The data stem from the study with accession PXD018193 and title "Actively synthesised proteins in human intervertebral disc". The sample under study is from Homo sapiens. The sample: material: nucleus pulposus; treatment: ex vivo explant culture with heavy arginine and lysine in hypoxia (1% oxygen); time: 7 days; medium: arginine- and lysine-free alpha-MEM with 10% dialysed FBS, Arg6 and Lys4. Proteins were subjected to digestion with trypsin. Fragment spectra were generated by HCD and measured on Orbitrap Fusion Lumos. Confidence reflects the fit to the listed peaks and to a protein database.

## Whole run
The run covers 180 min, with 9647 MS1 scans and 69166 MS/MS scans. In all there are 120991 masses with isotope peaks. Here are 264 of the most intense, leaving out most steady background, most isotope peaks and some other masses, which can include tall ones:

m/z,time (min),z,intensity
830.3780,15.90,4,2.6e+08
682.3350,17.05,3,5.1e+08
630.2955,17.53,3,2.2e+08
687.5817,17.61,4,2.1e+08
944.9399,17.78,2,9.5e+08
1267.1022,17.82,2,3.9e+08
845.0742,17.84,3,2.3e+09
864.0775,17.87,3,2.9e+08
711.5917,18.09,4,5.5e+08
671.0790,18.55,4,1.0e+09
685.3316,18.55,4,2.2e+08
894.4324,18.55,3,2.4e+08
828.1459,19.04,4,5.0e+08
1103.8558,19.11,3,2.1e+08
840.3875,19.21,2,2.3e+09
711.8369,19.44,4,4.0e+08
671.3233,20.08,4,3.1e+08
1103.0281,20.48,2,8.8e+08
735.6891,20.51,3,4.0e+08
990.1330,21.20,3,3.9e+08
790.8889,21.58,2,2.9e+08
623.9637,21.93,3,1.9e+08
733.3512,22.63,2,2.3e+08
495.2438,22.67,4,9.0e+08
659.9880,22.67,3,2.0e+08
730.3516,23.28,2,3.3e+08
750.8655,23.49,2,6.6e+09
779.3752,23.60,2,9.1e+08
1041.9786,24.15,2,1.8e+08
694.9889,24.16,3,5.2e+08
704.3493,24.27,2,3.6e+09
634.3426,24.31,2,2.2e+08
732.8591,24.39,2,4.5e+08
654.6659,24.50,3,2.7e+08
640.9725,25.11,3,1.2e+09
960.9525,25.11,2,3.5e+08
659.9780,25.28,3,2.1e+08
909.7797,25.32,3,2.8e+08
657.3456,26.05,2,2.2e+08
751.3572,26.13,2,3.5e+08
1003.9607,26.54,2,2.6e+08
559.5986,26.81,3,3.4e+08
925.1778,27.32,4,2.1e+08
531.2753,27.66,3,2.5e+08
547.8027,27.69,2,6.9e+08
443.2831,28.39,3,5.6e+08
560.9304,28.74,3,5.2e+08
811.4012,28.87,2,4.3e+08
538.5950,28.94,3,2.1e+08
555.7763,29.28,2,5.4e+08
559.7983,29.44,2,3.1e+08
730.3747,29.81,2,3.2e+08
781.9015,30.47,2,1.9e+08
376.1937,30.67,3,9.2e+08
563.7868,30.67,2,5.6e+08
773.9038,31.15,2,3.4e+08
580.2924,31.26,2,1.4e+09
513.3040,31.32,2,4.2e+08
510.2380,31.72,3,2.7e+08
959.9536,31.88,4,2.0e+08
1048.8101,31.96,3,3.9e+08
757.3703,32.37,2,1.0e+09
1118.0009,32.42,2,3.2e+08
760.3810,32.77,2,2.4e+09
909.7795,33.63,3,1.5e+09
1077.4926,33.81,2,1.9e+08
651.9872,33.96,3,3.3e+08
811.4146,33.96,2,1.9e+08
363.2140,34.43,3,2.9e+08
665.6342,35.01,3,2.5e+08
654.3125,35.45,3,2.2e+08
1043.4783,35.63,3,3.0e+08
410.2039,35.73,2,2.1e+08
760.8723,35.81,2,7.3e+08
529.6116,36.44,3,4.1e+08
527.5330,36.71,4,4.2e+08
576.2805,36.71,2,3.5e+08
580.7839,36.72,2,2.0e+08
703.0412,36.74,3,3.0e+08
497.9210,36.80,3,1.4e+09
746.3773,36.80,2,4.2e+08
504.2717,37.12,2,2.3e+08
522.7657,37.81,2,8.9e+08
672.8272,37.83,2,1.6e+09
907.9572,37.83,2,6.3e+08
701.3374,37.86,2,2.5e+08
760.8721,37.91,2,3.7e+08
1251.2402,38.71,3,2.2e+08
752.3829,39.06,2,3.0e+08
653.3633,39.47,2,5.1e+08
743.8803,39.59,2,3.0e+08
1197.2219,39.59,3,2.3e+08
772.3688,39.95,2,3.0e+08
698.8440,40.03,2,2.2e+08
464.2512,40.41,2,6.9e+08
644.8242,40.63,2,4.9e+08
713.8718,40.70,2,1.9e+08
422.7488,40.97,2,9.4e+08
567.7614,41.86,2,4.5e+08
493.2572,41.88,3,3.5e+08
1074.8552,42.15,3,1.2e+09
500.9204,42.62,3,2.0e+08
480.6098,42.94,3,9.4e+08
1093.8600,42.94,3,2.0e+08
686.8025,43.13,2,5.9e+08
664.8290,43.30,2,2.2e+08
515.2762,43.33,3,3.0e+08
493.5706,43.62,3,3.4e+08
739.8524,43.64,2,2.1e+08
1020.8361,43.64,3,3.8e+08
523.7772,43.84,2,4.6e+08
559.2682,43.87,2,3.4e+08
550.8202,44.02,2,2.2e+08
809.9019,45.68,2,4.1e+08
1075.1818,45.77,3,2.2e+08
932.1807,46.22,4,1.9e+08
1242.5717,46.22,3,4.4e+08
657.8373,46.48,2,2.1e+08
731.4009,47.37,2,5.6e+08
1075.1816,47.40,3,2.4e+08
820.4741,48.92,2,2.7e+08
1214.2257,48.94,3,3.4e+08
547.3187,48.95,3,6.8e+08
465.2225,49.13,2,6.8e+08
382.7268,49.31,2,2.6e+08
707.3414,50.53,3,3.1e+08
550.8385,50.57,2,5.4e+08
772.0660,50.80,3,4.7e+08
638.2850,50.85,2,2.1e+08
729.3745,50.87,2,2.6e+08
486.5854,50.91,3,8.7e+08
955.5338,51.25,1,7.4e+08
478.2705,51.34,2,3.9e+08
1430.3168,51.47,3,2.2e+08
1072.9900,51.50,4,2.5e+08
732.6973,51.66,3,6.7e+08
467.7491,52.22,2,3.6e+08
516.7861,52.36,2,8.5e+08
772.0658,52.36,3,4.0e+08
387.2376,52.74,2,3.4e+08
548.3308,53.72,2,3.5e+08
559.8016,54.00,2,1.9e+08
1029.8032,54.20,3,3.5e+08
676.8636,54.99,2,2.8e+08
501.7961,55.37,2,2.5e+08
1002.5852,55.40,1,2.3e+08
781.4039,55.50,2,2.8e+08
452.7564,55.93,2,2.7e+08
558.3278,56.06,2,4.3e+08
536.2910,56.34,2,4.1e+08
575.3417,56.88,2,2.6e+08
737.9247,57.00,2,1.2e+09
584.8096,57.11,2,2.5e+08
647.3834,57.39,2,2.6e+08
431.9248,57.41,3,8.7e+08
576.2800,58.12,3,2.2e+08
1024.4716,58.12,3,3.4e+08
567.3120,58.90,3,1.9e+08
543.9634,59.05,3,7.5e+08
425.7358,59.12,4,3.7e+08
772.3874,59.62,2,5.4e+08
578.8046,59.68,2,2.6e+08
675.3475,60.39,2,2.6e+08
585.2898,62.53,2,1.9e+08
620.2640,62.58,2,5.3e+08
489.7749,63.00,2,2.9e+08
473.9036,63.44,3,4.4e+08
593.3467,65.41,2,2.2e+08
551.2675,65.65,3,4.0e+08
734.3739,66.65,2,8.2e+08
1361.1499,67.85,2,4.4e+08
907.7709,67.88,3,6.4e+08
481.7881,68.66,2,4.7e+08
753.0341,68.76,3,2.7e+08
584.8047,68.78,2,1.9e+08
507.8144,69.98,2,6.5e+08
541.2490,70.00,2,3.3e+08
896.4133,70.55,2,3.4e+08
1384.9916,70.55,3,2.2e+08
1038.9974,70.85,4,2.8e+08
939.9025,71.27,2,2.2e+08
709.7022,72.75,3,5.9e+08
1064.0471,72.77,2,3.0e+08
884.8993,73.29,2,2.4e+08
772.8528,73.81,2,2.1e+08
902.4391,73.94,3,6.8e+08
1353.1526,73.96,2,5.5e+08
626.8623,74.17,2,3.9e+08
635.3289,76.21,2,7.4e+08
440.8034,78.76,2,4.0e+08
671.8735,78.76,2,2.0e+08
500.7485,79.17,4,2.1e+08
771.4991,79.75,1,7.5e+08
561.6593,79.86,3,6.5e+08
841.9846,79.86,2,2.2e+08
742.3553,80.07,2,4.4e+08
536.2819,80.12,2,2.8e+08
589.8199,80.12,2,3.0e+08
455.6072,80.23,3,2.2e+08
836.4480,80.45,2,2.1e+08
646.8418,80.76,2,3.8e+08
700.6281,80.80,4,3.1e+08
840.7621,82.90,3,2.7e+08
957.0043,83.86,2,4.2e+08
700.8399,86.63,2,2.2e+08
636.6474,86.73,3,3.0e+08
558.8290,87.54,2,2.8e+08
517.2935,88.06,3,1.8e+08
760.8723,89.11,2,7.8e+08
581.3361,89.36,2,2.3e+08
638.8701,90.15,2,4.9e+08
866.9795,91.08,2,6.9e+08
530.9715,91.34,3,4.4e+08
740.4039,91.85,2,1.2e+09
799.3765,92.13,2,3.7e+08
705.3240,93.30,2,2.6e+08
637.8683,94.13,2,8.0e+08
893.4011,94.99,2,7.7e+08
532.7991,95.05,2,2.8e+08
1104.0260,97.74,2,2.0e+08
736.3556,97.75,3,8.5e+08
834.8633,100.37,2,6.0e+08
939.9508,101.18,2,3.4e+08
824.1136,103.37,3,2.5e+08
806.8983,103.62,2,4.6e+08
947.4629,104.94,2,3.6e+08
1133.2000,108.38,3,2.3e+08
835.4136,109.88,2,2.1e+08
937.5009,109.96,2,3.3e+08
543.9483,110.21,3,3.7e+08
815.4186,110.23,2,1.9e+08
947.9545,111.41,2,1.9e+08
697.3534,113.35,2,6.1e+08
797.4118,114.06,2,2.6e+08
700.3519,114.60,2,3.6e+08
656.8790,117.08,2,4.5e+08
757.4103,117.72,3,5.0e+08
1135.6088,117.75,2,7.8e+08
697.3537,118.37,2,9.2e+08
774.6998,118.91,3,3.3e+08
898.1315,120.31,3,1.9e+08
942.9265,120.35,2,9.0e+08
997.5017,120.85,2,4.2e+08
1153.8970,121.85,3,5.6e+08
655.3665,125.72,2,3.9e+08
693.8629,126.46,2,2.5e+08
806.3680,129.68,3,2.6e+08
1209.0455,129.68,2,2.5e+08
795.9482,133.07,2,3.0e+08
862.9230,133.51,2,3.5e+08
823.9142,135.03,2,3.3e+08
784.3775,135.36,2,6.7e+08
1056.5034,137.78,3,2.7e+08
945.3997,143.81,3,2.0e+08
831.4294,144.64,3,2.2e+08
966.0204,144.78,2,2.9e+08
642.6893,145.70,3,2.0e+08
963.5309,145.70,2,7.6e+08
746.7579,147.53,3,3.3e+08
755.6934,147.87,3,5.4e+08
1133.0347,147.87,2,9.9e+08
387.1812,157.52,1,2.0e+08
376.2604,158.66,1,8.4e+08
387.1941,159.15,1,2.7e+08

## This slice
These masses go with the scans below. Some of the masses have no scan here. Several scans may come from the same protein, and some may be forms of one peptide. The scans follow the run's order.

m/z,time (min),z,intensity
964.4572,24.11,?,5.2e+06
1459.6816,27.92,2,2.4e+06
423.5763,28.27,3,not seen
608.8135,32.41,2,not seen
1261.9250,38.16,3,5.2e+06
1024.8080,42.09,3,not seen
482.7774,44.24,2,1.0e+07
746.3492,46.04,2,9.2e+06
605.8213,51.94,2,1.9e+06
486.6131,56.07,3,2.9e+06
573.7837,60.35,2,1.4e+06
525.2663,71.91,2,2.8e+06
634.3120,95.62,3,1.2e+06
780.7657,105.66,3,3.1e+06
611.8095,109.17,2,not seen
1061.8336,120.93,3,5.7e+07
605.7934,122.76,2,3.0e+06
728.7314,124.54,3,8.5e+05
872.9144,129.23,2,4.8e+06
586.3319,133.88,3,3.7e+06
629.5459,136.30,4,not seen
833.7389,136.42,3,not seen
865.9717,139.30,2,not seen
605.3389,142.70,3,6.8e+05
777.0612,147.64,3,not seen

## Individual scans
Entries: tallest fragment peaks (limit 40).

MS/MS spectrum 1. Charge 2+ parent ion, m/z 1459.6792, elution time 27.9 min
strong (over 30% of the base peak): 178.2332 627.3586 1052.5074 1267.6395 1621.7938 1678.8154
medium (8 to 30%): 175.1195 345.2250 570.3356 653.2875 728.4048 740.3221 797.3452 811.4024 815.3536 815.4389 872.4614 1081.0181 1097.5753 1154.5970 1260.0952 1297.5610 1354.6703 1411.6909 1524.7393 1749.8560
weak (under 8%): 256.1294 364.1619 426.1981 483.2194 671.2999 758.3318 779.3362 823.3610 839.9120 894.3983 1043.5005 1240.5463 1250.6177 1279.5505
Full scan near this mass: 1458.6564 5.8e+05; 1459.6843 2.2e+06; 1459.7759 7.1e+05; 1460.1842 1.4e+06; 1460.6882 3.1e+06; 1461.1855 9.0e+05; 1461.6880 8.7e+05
Sequences that fit: {"GPTGSP[Oxidation]GTSGPP[Oxidation]GSAGPP[Oxidation]GSP[Oxidation]GPQGSTGPQGIR": "fair"}
Protein: Collagen alpha-2(V) chain (COL5A2, P05997), if the peptide is right
Ions assigned: 175.1195: y1, 256.1294: b3, 345.2250: y3, 426.1981: internal PP[Oxidation]GSA, 483.2194: internal PP[Oxidation]GSAG, 570.3356: y5, 627.3586: y6, 653.2875: b8-H2O, 671.2999: b8, 728.4048: y7, 740.3221: b9-H2O, 758.3318: b9, 797.3452: b10-H2O, 811.4024: y17^2, 815.3536: b10, 815.4389: y8, 839.9120: y18^2, 872.4614: y9, 894.3983: b11-H2O, 1043.5005: y23-H2O^2, 1052.5074: y23^2, 1081.0181: y24^2, 1097.5753: y11, 1154.5970: y12, 1240.5463: b15, 1250.6177: y13-NH3, 1260.0952: y28^2, 1267.6395: y13, 1279.5505: b16-H2O, 1297.5610: b16, 1354.6703: y14, 1411.6909: y15, 1524.7393: y16, 1621.7938: y17, 1678.8154: y18, 1749.8560: y19

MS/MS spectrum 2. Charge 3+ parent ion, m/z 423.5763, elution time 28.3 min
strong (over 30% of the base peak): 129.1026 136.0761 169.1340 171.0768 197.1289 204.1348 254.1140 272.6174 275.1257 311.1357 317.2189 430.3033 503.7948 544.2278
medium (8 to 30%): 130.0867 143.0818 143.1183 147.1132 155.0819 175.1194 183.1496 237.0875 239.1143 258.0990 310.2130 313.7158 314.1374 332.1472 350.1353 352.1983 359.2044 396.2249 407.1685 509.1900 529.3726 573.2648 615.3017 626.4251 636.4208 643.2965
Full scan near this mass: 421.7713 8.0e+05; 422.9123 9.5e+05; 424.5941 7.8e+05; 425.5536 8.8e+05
Sequences that fit: {"HHGPDVPVILGK": "firm"}
Protein: Inter-alpha-trypsin inhibitor heavy chain H6 (ITIH6, Q6UXX5)
Ions assigned: 129.1026: y1-H2O, 130.0867: y1-NH3, 147.1132: y1, 204.1348: y2, 272.6174: b5^2, 275.1257: b2, 310.2130: internal PVI, 313.7158: y6^2, 314.1374: b3-H2O, 317.2189: y3, 332.1472: b3, 407.1685: internal HGPD, 430.3033: y4, 529.3726: y5, 544.2278: b5, 615.3017: a6, 626.4251: y6, 643.2965: b6

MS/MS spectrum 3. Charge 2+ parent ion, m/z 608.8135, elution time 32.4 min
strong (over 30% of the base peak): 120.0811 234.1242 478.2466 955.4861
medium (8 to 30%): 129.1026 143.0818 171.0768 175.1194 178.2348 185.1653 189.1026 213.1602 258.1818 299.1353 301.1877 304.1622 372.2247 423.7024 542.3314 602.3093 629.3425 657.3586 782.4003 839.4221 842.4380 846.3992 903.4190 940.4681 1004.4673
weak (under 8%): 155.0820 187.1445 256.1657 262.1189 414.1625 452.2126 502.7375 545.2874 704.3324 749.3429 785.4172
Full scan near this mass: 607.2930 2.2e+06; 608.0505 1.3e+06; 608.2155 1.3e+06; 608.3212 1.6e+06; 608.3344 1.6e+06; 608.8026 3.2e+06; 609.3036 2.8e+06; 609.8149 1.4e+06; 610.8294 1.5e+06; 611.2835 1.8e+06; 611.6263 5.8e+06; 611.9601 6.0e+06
Sequences that fit: {"LVTGPM[Oxidation]GPC[Carbamidomethyl]LR": "firm"}
Protein: Inter-alpha-trypsin inhibitor heavy chain H6 (ITIH6, Q6UXX5)
Ions assigned: 175.1194: y1, 185.1653: a2, 213.1602: b2, 423.7024: y7^2, 452.2126: y8^2, 502.7375: y9^2, 545.2874: y4, 602.3093: y5, 749.3429: y6, 782.4003: y7-CH4SO, 839.4221: y8-CH4SO, 846.3992: y7, 903.4190: y8, 940.4681: y9-CH4SO, 1004.4673: y9

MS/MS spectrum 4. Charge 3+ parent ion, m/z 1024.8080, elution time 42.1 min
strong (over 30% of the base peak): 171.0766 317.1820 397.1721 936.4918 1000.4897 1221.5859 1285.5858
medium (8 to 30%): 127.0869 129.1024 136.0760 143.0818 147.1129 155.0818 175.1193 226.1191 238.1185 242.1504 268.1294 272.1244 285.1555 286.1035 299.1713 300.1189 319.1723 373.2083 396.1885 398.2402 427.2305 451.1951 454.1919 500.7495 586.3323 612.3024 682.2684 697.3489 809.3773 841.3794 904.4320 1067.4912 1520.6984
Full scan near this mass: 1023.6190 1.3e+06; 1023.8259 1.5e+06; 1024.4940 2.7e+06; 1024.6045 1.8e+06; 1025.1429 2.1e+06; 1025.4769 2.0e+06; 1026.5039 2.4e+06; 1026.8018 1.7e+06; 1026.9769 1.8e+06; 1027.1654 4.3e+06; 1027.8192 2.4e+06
Sequences that fit: {"GPQGLQGQQGGAGPTGPP[Oxidation]GEP[Oxidation]GDP[Oxidation]GPM[Oxidation]GPIGSR": "speculative", "GPQGLQGQQGGAGPTGPP[Oxidation]GEP[Oxidation]GDP[Oxidation]GP[Oxidation]MGPIGSR": "speculative"}
Protein: Collagen alpha-2(V) chain (COL5A2, P05997), if the peptide is right
Ions assigned (first sequence): 127.0869: a2, 155.0818: b2, 175.1193: y1, 226.1191: internal AGP, 268.1294: internal GPP[Oxidation], 285.1555: y6-NH3^2, 286.1035: internal P[Oxidation]GD, 299.1713: internal QGL, 300.1189: internal P[Oxidation]GE, 319.1723: y3, 397.1721: internal PP[Oxidation]GE, 427.2305: internal QGLQ, 500.7495: y10^2, 586.3323: y6, 809.3773: y17-CH4SO^2, 841.3794: y17^2, 936.4918: y10-CH4SO, 1000.4897: y10, 1221.5859: y13-CH4SO, 1285.5858: y13, 1520.6984: y16-CH4SO

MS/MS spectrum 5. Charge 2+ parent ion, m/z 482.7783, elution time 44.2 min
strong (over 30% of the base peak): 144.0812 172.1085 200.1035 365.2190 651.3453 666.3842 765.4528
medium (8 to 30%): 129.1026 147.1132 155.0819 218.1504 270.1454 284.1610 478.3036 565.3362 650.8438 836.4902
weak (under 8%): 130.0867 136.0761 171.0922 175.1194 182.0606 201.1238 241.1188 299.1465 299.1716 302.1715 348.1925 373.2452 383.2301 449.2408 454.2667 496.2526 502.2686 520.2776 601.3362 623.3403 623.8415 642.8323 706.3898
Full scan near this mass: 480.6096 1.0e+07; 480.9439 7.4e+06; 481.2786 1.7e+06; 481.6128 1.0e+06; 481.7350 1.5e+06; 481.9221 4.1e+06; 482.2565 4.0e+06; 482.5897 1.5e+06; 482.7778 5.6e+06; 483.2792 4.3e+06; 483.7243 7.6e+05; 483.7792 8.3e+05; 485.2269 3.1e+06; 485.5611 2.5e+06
Sequences that fit: {"[Carbamidomethyl]-AAVTSLFAK": "good"}
Protein: Hemoglobin fetal subunit beta (P02081, Bos taurus) (or a close relative), a common contaminant
Ions assigned: 129.1026: y1-H2O, 130.0867: y1-NH3, 147.1132: y1, 172.1085: a2, 200.1035: b2, 201.1238: y2-NH3, 218.1504: y2, 284.1610: internal TSL-H2O, 299.1716: b3, 302.1715: internal TSL, 348.1925: y3-NH3, 365.2190: y3, 383.2301: y7^2, 449.2408: internal TSLF, 478.3036: y4, 565.3362: y5, 666.3842: y6, 765.4528: y7, 836.4902: y8

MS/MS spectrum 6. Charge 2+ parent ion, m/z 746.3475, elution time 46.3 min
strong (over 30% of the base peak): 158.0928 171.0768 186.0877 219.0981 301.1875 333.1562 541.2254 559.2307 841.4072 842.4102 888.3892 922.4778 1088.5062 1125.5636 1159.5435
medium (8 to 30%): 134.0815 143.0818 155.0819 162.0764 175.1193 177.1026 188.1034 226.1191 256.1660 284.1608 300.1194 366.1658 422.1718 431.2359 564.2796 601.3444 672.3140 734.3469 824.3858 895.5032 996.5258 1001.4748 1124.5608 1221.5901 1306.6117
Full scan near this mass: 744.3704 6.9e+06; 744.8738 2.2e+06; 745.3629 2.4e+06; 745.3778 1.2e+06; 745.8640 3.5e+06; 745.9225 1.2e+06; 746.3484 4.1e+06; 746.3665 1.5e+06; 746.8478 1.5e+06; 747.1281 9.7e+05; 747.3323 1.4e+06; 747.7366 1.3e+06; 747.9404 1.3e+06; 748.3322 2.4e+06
Sequences that fit: {"[Carbamidomethyl]-GAFASLSELHC[Carbamidomethyl]DK": "tentative"}
Protein: Hemoglobin fetal subunit beta (P02081, Bos taurus) (or a close relative), a common contaminant, if the peptide is right
Ions assigned: 158.0928: a2, 186.0877: b2, 333.1562: b3, 422.1718: y3, 541.2254: y4-H2O, 559.2307: y4, 672.3140: y5, 888.3892: y7, 1001.4748: y8, 1088.5062: y9, 1159.5435: y10, 1306.6117: y11

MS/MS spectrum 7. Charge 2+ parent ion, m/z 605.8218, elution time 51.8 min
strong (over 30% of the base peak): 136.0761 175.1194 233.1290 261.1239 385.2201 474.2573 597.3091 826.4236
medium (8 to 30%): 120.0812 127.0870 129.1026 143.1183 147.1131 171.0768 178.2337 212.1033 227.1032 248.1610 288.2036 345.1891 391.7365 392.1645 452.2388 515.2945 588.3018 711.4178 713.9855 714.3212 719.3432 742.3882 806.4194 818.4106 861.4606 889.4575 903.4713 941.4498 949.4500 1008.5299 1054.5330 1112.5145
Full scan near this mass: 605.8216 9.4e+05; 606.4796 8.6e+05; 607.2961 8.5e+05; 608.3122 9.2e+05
Sequences that fit: {"RLDGSVNFFR": "firm"}
Protein: Angiopoietin-related protein 2 (ANGPTL2, Q9UKU9)
Ions assigned: 120.0812: immonium F, 175.1194: y1, 385.2201: b3, 597.3091: prec-NH3^2, 742.3882: b7, 826.4236: y7, 861.4606: a8, 889.4575: b8, 941.4498: y8, 1054.5330: y9

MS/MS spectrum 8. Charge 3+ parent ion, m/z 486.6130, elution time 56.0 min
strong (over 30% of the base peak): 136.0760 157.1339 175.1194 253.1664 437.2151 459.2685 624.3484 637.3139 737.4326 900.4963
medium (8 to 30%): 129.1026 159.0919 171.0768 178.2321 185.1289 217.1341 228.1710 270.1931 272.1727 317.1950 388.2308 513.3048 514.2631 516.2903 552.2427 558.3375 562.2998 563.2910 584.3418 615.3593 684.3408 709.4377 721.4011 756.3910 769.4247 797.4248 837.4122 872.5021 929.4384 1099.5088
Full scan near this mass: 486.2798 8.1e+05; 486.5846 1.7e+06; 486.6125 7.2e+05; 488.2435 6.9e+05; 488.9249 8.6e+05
Sequences that fit: {"RPQLELYVAAAAR": "firm"}
Protein: Inter-alpha-trypsin inhibitor heavy chain H6 (ITIH6, Q6UXX5)
Ions assigned: 136.0760: immonium Y, 175.1194: y1, 317.1950: y3, 388.2308: y4, 459.2685: y5, 558.3375: y6, 624.3484: b5, 709.4377: a6, 721.4011: y7, 737.4326: b6, 872.5021: a7, 900.4963: b7

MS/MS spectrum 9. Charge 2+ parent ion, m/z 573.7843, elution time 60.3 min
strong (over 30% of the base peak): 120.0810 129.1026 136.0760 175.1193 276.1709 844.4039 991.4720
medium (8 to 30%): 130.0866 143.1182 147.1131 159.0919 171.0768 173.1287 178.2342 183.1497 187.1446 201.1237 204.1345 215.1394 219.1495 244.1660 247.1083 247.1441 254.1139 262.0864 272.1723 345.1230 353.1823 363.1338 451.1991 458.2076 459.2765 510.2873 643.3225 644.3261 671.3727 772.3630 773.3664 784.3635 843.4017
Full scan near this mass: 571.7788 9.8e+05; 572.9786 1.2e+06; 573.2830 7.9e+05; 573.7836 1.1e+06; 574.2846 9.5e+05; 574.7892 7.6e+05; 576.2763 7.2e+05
Sequences that fit: {"[Carbamidomethyl]-VFAEYASFR": "fair"}
Protein: Angiopoietin-related protein 2 (ANGPTL2, Q9UKU9), if the peptide is right
Ions assigned: 120.0810: immonium F, 129.1026: a1, 136.0760: immonium Y, 175.1193: y1, 276.1709: a2, 643.3225: y5, 772.3630: y6, 843.4017: y7

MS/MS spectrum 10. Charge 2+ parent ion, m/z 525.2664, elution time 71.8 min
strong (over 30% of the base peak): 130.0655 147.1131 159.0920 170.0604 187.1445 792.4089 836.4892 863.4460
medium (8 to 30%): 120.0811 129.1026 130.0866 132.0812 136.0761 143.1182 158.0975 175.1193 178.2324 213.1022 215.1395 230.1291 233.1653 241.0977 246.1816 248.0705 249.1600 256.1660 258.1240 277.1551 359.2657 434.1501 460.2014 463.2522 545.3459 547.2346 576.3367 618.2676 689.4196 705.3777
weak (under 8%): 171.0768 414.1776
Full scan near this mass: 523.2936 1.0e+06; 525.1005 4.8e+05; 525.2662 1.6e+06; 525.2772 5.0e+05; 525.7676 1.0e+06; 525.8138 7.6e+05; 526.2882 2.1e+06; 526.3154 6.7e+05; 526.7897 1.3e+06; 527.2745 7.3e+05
Sequences that fit: {"WASC[Carbamidomethyl]WLVK": "firm"}
Protein: Inter-alpha-trypsin inhibitor heavy chain H6 (ITIH6, Q6UXX5)
Ions assigned: 129.1026: y1-H2O, 130.0866: y1-NH3, 147.1131: y1, 159.0920: immonium W, 230.1291: a2, 246.1816: y2, 258.1240: b2, 359.2657: y3, 434.1501: internal SC[Carbamidomethyl]W, 460.2014: internal C[Carbamidomethyl]WL, 545.3459: y4, 547.2346: internal SC[Carbamidomethyl]WL, 705.3777: y5, 792.4089: y6, 863.4460: y7
Probably mixed in: TLFLLGTASK, charge 2, m/z 525.81; its peaks: 215.1395: b2, 463.2522: y5, 576.3367: y6, 689.4196: y7, 836.4892: y8

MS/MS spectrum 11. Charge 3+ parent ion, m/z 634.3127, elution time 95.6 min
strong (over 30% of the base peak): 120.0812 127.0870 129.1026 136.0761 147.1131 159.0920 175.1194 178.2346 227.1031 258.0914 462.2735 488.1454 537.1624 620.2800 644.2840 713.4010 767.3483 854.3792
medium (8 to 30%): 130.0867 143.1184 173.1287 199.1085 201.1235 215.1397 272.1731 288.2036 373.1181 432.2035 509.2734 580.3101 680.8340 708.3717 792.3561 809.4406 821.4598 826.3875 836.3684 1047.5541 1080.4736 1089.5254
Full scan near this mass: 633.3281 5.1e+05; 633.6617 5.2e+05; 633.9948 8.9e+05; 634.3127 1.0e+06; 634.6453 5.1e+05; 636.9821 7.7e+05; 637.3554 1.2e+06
Sequences that fit: {"[Carbamyl]-RFGSEFSPELQASFQK": "fair"}
Protein: Hemoglobin fetal subunit beta (P02081, Bos taurus) (or a close relative), a common contaminant, if the peptide is right
Ions assigned: 120.0812: immonium F, 129.1026: y1-H2O, 130.0867: y1-NH3, 147.1131: y1, 509.2734: y4, 580.3101: y5, 620.2800: b5, 708.3717: y6, 767.3483: b6, 821.4598: y7, 826.3875: a7, 836.3684: b7-H2O, 854.3792: b7, 1047.5541: y9, 1080.4736: b9

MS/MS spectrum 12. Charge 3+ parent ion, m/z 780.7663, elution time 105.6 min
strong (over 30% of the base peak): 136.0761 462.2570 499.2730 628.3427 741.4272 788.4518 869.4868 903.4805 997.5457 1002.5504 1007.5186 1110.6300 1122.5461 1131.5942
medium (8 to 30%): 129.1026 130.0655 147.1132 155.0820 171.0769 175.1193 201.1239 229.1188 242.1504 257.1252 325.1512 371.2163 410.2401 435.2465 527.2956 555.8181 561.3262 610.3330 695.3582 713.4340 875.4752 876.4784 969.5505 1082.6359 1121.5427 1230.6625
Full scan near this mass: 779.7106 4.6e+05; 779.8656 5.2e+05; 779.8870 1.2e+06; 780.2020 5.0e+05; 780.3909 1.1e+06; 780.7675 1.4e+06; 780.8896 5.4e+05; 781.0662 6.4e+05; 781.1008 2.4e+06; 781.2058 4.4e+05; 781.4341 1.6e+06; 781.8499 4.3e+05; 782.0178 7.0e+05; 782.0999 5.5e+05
Sequences that fit: {"RQIETLQQLVEVDGGIVSEVK": "firm"}
Protein: Angiopoietin-related protein 2 (ANGPTL2, Q9UKU9)
Ions assigned: 129.1026: y1-H2O, 147.1132: y1, 201.1239: internal VE-CO, 229.1188: internal VE, 242.1504: internal QI, 257.1252: internal QQ, 371.2163: b6^2, 435.2465: b7^2, 462.2570: y4, 499.2730: b8^2, 527.2956: b4, 555.8181: b9^2, 561.3262: y5, 610.3330: b5-H2O, 628.3427: b5, 713.4340: a6, 741.4272: b6, 788.4518: y8, 869.4868: b7, 903.4805: y9, 969.5505: a8, 997.5457: b8, 1002.5504: y10, 1082.6359: a9, 1110.6300: b9, 1131.5942: y11, 1230.6625: y12

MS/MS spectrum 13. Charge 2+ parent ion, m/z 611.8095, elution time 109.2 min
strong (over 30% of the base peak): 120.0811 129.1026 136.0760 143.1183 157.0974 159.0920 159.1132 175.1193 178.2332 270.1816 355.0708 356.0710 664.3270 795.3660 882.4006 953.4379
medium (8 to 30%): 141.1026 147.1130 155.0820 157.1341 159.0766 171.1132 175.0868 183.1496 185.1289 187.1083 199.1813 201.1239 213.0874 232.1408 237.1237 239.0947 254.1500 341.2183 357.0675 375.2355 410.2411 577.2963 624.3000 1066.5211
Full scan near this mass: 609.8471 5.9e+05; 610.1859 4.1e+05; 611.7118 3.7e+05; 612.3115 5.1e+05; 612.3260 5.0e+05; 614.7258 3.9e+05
Sequences that fit: {"[Carbamyl]-LIASMSSDSLR": "good"}
Protein: Coagulation factor XIII A chain (F13A1, P00488)
Ions assigned: 129.1026: a1, 157.0974: b1, 157.1341: internal IA-CO, 159.0766: internal AS, 175.1193: y1, 185.1289: internal IA, 201.1239: internal SL, 270.1816: b2, 341.2183: b3, 375.2355: y3, 410.2411: b4-H2O, 577.2963: y5, 664.3270: y6, 795.3660: y7, 882.4006: y8, 953.4379: y9, 1066.5211: y10

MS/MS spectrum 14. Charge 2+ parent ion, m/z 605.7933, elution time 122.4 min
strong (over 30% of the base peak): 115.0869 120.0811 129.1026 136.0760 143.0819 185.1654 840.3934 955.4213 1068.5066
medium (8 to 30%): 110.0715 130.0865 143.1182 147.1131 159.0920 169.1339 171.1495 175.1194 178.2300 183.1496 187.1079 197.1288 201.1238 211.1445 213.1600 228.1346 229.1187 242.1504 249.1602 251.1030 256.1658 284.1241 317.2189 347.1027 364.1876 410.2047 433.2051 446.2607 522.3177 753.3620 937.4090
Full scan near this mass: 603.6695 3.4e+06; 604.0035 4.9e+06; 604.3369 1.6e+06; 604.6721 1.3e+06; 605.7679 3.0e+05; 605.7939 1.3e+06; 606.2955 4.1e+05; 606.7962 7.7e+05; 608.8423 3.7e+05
Sequences that fit: {"[Carbamyl]-VLDSFC[Carbamidomethyl]EGLK": "fair"}
Protein: Hemoglobin fetal subunit beta (P02081, Bos taurus) (or a close relative), a common contaminant, if the peptide is right
Ions assigned: 115.0869: a1, 120.0811: immonium F, 129.1026: y1-H2O, 130.0865: y1-NH3, 143.0819: b1, 147.1131: y1, 201.1238: internal LD-CO, 229.1187: internal LD, 256.1658: b2, 317.2189: y3, 347.1027: internal C[Carbamidomethyl]EG, 446.2607: y4, 753.3620: y6, 840.3934: y7, 937.4090: y8-H2O, 955.4213: y8, 1068.5066: y9

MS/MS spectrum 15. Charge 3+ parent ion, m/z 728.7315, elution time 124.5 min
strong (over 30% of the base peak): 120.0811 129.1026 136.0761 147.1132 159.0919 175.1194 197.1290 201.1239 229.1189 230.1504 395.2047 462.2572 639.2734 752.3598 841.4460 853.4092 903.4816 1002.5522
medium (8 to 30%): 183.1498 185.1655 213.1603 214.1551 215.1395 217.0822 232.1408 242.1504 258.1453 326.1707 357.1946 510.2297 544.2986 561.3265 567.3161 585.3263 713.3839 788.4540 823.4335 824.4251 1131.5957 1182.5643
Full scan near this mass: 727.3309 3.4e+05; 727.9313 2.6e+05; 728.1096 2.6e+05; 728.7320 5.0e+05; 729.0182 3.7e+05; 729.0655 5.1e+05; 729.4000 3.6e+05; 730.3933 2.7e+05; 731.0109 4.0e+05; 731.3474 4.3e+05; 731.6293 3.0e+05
Against scan 12, the neutral mass is about 156.10 Da lighter. Recurring here: scan 12's y1, y4, y5, y8, y9, y10 and y11. Moved by the same mass: scan 12's b6 to 585.3263 (b5 here), b7 to 713.3839 (b6 here), b8 to 841.4460 (b7 here).
Sequences that fit: {"QIETLQQLVEVDGGIVSEVK": "firm"}
Protein: Angiopoietin-related protein 2 (ANGPTL2, Q9UKU9)
Ions assigned: 129.1026: y1-H2O, 147.1132: y1, 214.1551: a2, 242.1504: b2, 462.2572: y4, 544.2986: y5-NH3, 561.3265: y5, 567.3161: b5-H2O, 585.3263: b5, 713.3839: b6, 788.4540: y8, 823.4335: b7-H2O, 824.4251: b7-NH3, 841.4460: b7, 903.4816: y9, 1002.5522: y10, 1131.5957: y11

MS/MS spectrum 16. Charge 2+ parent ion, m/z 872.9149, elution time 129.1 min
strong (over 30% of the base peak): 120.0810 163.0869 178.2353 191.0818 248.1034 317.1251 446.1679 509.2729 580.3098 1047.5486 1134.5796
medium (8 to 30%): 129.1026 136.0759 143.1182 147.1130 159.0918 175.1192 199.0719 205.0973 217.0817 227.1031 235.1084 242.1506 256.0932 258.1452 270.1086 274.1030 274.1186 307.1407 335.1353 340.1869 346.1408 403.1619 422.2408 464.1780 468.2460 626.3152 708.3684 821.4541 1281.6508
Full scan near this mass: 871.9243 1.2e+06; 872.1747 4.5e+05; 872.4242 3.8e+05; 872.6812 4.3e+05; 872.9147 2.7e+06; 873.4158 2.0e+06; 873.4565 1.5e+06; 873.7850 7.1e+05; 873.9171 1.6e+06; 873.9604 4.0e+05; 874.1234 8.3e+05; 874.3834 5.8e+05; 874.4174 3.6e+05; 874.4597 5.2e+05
Sequences that fit: {"[Carbamyl]-FGSEFSPELQASFQK": "good"}
Protein: Hemoglobin fetal subunit beta (P02081, Bos taurus) (or a close relative), a common contaminant
Ions assigned: 120.0810: immonium F, 129.1026: y1-H2O, 147.1130: y1, 163.0869: a1, 191.0818: b1, 199.0719: internal SE-H2O, 217.0817: internal SE, 227.1031: internal PE, 235.1084: internal FS, 242.1506: internal LQ, 248.1034: b2, 256.0932: internal GSE-H2O, 258.1452: y2-NH3, 274.1030: internal GSE, 307.1407: a3, 317.1251: b3-H2O, 335.1353: b3, 340.1869: internal PEL, 422.2408: y3, 446.1679: b4-H2O, 464.1780: b4, 468.2460: internal PELQ, 509.2729: y4, 580.3098: y5, 626.3152: internal PELQAS, 708.3684: y6, 821.4541: y7, 1047.5486: y9, 1134.5796: y10, 1281.6508: y11

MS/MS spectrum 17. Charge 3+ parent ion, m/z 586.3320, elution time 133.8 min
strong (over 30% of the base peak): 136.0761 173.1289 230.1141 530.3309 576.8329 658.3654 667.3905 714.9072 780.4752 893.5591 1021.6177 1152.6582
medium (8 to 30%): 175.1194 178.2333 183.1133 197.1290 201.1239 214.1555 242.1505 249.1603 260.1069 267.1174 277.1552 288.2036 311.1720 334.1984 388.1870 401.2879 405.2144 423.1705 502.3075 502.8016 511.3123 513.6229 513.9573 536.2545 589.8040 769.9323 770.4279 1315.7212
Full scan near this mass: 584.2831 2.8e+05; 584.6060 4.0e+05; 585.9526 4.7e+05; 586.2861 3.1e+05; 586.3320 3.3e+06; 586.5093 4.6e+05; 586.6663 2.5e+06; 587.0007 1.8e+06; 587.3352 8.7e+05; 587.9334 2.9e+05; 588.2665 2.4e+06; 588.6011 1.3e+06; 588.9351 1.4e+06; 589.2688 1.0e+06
Sequences that fit: {"VTQLYMQLLHEIIR": "firm"}
Protein: Angiopoietin-related protein 2 (ANGPTL2, Q9UKU9) (or a close relative)
Ions assigned: 136.0761: immonium Y, 173.1289: a2, 175.1194: y1, 183.1133: b2-H2O, 201.1239: b2, 214.1555: internal QL-CO, 230.1141: internal TQ, 242.1505: internal QL, 249.1603: internal LY-CO, 260.1069: internal MQ, 277.1552: internal LY, 288.2036: y2, 311.1720: b3-H2O, 334.1984: y5^2, 401.2879: y3, 405.2144: internal QLY, 423.1705: internal YMQ, 502.3075: y8-H2O^2, 502.8016: y8-NH3^2, 511.3123: y8^2, 530.3309: y4, 536.2545: internal QLYM, 576.8329: y9^2, 658.3654: y10^2, 667.3905: y5, 714.9072: y11^2, 769.9323: y12-H2O^2, 770.4279: y12-NH3^2, 780.4752: y6, 893.5591: y7, 1021.6177: y8, 1152.6582: y9, 1315.7212: y10

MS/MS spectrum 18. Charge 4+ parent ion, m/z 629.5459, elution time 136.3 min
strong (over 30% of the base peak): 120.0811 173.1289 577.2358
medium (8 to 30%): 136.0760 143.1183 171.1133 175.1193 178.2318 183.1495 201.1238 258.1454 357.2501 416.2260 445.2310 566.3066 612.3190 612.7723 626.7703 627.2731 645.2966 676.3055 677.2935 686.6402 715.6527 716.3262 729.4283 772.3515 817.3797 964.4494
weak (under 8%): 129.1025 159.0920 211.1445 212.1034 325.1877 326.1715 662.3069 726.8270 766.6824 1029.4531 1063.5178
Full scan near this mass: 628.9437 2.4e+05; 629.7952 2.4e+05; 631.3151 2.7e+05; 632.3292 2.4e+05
Sequences that fit: {"SLGISPFHEFAEVVFTANDSGPR with a calcium ion in place of two protons (+37.947 Da) (unlocalised)": "good"}
Protein: Transthyretin (TTR, O46375, Bos taurus), a common contaminant
Ions assigned: 120.0811: immonium F, 143.1183: internal LG-CO, 171.1133: internal LG, 173.1289: a2, 175.1193: y1, 201.1238: b2, 258.1454: b3, 416.2260: y4, 612.7723: b11^2, 645.2966: y6, 677.2935: b12^2, 686.6402: y18^3, 715.6527: y19^3, 716.3262: y7, 726.8270: b13^2, 772.3515: y21^3, 817.3797: y8, 964.4494: y9, 1029.4531: y18^2, 1063.5178: y10

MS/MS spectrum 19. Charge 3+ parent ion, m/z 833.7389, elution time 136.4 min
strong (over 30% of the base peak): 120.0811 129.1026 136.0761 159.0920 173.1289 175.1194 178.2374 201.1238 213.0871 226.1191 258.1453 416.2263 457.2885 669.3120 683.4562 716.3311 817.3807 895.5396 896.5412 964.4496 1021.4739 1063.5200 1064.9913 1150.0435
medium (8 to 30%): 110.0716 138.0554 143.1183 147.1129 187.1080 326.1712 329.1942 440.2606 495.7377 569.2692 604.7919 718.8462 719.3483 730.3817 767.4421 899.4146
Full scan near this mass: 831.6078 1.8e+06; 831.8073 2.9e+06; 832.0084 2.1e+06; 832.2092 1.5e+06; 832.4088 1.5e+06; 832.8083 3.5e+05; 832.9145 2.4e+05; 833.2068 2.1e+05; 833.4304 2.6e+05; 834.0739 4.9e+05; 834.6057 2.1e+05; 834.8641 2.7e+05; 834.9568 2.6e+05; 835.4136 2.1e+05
Compared with scan 18, the neutral mass is about 15.96 Da lighter. Shared peaks include that scan's b2, b3, y1, y4, y7, y8, y9 and y10. Moved by the same mass, divided by the ion's charge: that scan's b11^2 to 604.7919, b12^2 to 669.3120, b13^2 to 718.8462, y18^2 to 1021.4739.
Sequences that fit: {"SLGISPFHEFAEVVFTANDSGPR with a sodium ion in place of a proton (+21.982 Da); the site is not settled": "good"}
Protein: Transthyretin (TTR, O46375, Bos taurus), a common contaminant
Ions assigned: 110.0716: immonium H, 120.0811: immonium F, 173.1289: a2, 175.1194: y1, 201.1238: b2, 258.1453: b3, 329.1942: y3, 416.2263: y4, 495.7377: b9^2, 569.2692: b10^2, 604.7919: b11^2, 669.3120: b12^2, 716.3311: y7, 718.8462: b13^2, 719.3483: b13^2 M+1, 817.3807: y8, 899.4146: y16^2, 964.4496: y9, 1021.4739: y18^2, 1063.5200: y10, 1064.9913: y19^2, 1150.0435: y21^2

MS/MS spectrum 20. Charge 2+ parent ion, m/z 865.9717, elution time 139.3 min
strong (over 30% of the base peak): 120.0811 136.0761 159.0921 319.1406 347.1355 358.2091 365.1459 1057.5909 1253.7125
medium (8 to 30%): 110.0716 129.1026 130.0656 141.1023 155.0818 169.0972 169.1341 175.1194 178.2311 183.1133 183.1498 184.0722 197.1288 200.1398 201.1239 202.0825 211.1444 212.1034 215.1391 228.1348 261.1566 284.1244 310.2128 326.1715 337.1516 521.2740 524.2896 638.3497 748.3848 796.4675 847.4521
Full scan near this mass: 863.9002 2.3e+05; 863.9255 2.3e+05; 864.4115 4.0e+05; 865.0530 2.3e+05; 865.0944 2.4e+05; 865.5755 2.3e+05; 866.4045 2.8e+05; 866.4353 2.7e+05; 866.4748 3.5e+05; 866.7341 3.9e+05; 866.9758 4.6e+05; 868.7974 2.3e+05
Sequences that fit: {"[Carbamyl]-GTYIPVPIVSELQSGK": "speculative"}
Protein: Coagulation factor XIII A chain (F13A1, P00488), if the peptide is right
Ions assigned: 129.1026: y1-H2O, 136.0761: immonium Y, 184.0722: b2-H2O, 202.0825: b2, 310.2128: internal IPV, 337.1516: a3, 347.1355: b3-H2O, 365.1459: b3, 748.3848: y7, 847.4521: y8, 1057.5909: y10, 1253.7125: y12

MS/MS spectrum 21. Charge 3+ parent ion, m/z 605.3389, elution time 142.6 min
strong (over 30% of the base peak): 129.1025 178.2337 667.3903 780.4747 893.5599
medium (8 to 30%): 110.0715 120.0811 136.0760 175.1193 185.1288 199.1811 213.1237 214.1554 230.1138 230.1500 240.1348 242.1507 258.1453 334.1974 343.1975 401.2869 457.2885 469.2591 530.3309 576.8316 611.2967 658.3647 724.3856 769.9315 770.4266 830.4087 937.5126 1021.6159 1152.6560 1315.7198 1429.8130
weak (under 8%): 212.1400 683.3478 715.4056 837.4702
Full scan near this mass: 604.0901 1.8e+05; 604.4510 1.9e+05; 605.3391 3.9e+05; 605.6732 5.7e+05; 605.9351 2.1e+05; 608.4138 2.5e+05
Relative to scan 17, the neutral mass is about 57.02 Da heavier. Shared peaks include scan 17's y5^2, y6, y7, y8, y9, y9^2, y10 and y10^2. Shifted by that mass: scan 17's b2 to 258.1453.
Sequences that fit: {"[Carbamidomethyl]-VTQLYMQLLHEIIR": "tentative"}
Protein: Angiopoietin-related protein 2 (ANGPTL2, Q9UKU9) (or a close relative), if the peptide is right
Ions assigned: 110.0715: immonium H, 129.1025: a1, 136.0760: immonium Y, 175.1193: y1, 214.1554: internal QL-CO, 230.1138: internal TQ, 230.1500: a2, 240.1348: b2-H2O, 242.1507: internal QL, 258.1453: b2, 334.1974: y5^2, 343.1975: internal TQL, 401.2869: y3, 530.3309: y4, 576.8316: y9^2, 658.3647: y10^2, 667.3903: y5, 769.9315: y12-H2O^2, 770.4266: y12-NH3^2, 780.4747: y6, 893.5599: y7, 1021.6159: y8, 1152.6560: y9, 1315.7198: y10

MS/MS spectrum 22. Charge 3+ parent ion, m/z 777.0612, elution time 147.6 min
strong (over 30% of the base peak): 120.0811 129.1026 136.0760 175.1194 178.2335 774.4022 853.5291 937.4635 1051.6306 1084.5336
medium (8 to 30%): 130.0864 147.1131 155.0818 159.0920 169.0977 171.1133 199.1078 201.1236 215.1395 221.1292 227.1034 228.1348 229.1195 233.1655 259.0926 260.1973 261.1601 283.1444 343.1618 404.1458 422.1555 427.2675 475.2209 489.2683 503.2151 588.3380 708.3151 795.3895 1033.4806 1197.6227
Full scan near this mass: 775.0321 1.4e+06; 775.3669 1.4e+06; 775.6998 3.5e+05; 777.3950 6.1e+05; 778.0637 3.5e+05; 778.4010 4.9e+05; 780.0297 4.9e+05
Sequences that fit: {"EEYVLNDIGVIFYGEVNDIK": "firm"}
Protein: Coagulation factor XIII A chain (F13A1, P00488)
Ions assigned: 120.0811: immonium F, 129.1026: y1-H2O, 130.0864: y1-NH3, 136.0760: immonium Y, 147.1131: y1, 171.1133: internal IG, 201.1236: internal DI-CO, 228.1348: internal LN, 229.1195: internal DI, 233.1655: internal IF-CO, 259.0926: b2, 260.1973: y2, 261.1601: internal IF, 343.1618: internal LND, 404.1458: b3-H2O, 422.1555: b3, 489.2683: y4, 503.2151: b4-H2O, 588.3380: y5, 774.4022: y7, 937.4635: y8, 1033.4806: b9, 1084.5336: y9, 1197.6227: y10

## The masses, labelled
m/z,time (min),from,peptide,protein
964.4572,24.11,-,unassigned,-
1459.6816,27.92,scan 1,GPTGSP[Oxidation]GTSGPP[Oxidation]GSAGPP[Oxidation]GSP[Oxidation]GPQGSTGPQGIR (uncertain),"COL5A2, if the peptide is right"
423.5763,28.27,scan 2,HHGPDVPVILGK,ITIH6
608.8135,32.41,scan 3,LVTGPM[Oxidation]GPC[Carbamidomethyl]LR,ITIH6
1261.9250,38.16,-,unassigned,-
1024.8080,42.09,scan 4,GPQGLQGQQGGAGPTGPP[Oxidation]GEP[Oxidation]GDP[Oxidation]GPM[Oxidation]GPIGSR (only a guess),"COL5A2, if the peptide is right"
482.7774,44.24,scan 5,[Carbamidomethyl]-AAVTSLFAK,"Hemoglobin fetal subunit beta (P02081) of Bos taurus (or a close relative), a contaminant"
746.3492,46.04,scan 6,[Carbamidomethyl]-GAFASLSELHC[Carbamidomethyl]DK (uncertain),"Hemoglobin fetal subunit beta (P02081) of Bos taurus (or a close relative), a contaminant, if the peptide is right"
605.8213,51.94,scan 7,RLDGSVNFFR,ANGPTL2
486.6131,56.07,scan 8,RPQLELYVAAAAR,ITIH6
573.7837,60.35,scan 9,[Carbamidomethyl]-VFAEYASFR (uncertain),"ANGPTL2, if the peptide is right"
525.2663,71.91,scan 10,WASC[Carbamidomethyl]WLVK,ITIH6
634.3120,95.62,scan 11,[Carbamyl]-RFGSEFSPELQASFQK (uncertain),"Hemoglobin fetal subunit beta (P02081) of Bos taurus (or a close relative), a contaminant, if the peptide is right"
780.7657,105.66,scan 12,RQIETLQQLVEVDGGIVSEVK,ANGPTL2
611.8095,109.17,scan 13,[Carbamyl]-LIASMSSDSLR,F13A1
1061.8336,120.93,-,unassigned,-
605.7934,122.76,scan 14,[Carbamyl]-VLDSFC[Carbamidomethyl]EGLK (uncertain),"Hemoglobin fetal subunit beta (P02081) of Bos taurus (or a close relative), a contaminant, if the peptide is right"
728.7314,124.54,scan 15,QIETLQQLVEVDGGIVSEVK,ANGPTL2
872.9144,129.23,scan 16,[Carbamyl]-FGSEFSPELQASFQK,"Hemoglobin fetal subunit beta (P02081) of Bos taurus (or a close relative), a contaminant"
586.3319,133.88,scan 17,VTQLYMQLLHEIIR,ANGPTL2 (or a close relative)
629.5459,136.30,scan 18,SLGISPFHEFAEVVFTANDSGPR with a calcium ion in place of two protons (+37.947 Da) (unlocalised),"TTR of Bos taurus, a contaminant"
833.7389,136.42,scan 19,"SLGISPFHEFAEVVFTANDSGPR, carrying a sodium ion in place of a proton (+21.982 Da) at an undetermined site","TTR of Bos taurus, a contaminant"
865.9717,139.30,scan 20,[Carbamyl]-GTYIPVPIVSELQSGK (only a guess),"F13A1, if the peptide is right"
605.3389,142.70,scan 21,[Carbamidomethyl]-VTQLYMQLLHEIIR (uncertain),"ANGPTL2 (or a close relative), if the peptide is right"
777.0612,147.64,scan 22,EEYVLNDIGVIFYGEVNDIK,F13A1

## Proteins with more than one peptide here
- Scans 2, 3, 8 and 10: 4 peptides of Inter-alpha-trypsin inhibitor heavy chain H6 (ITIH6, Q6UXX5). These scans cover residues 1184-1196, 1253-1263, 1265-1276 and 1289-1296 of its 1313 residues.
- Scans 5 and 16: 2 peptides of Hemoglobin fetal subunit beta (P02081, Bos taurus), a common contaminant. These scans cover residues 8-16 and 117-131 of its 145 residues. Scans 6, 11 and 14 may belong here too.
- Scans 7, 12, 15 and 17: 4 peptides of Angiopoietin-related protein 2 (ANGPTL2, Q9UKU9). These scans cover residues 101-121, 134-147 and 322-331 of its 493 residues. 1 of the peptides could also come from a close relative. Scans 9 and 21 may belong here too.
- Scans 13 and 22: 2 peptides of Coagulation factor XIII A chain (F13A1, P00488). These scans cover residues 203-222 and 706-716 of its 732 residues. Scan 20 may belong here too.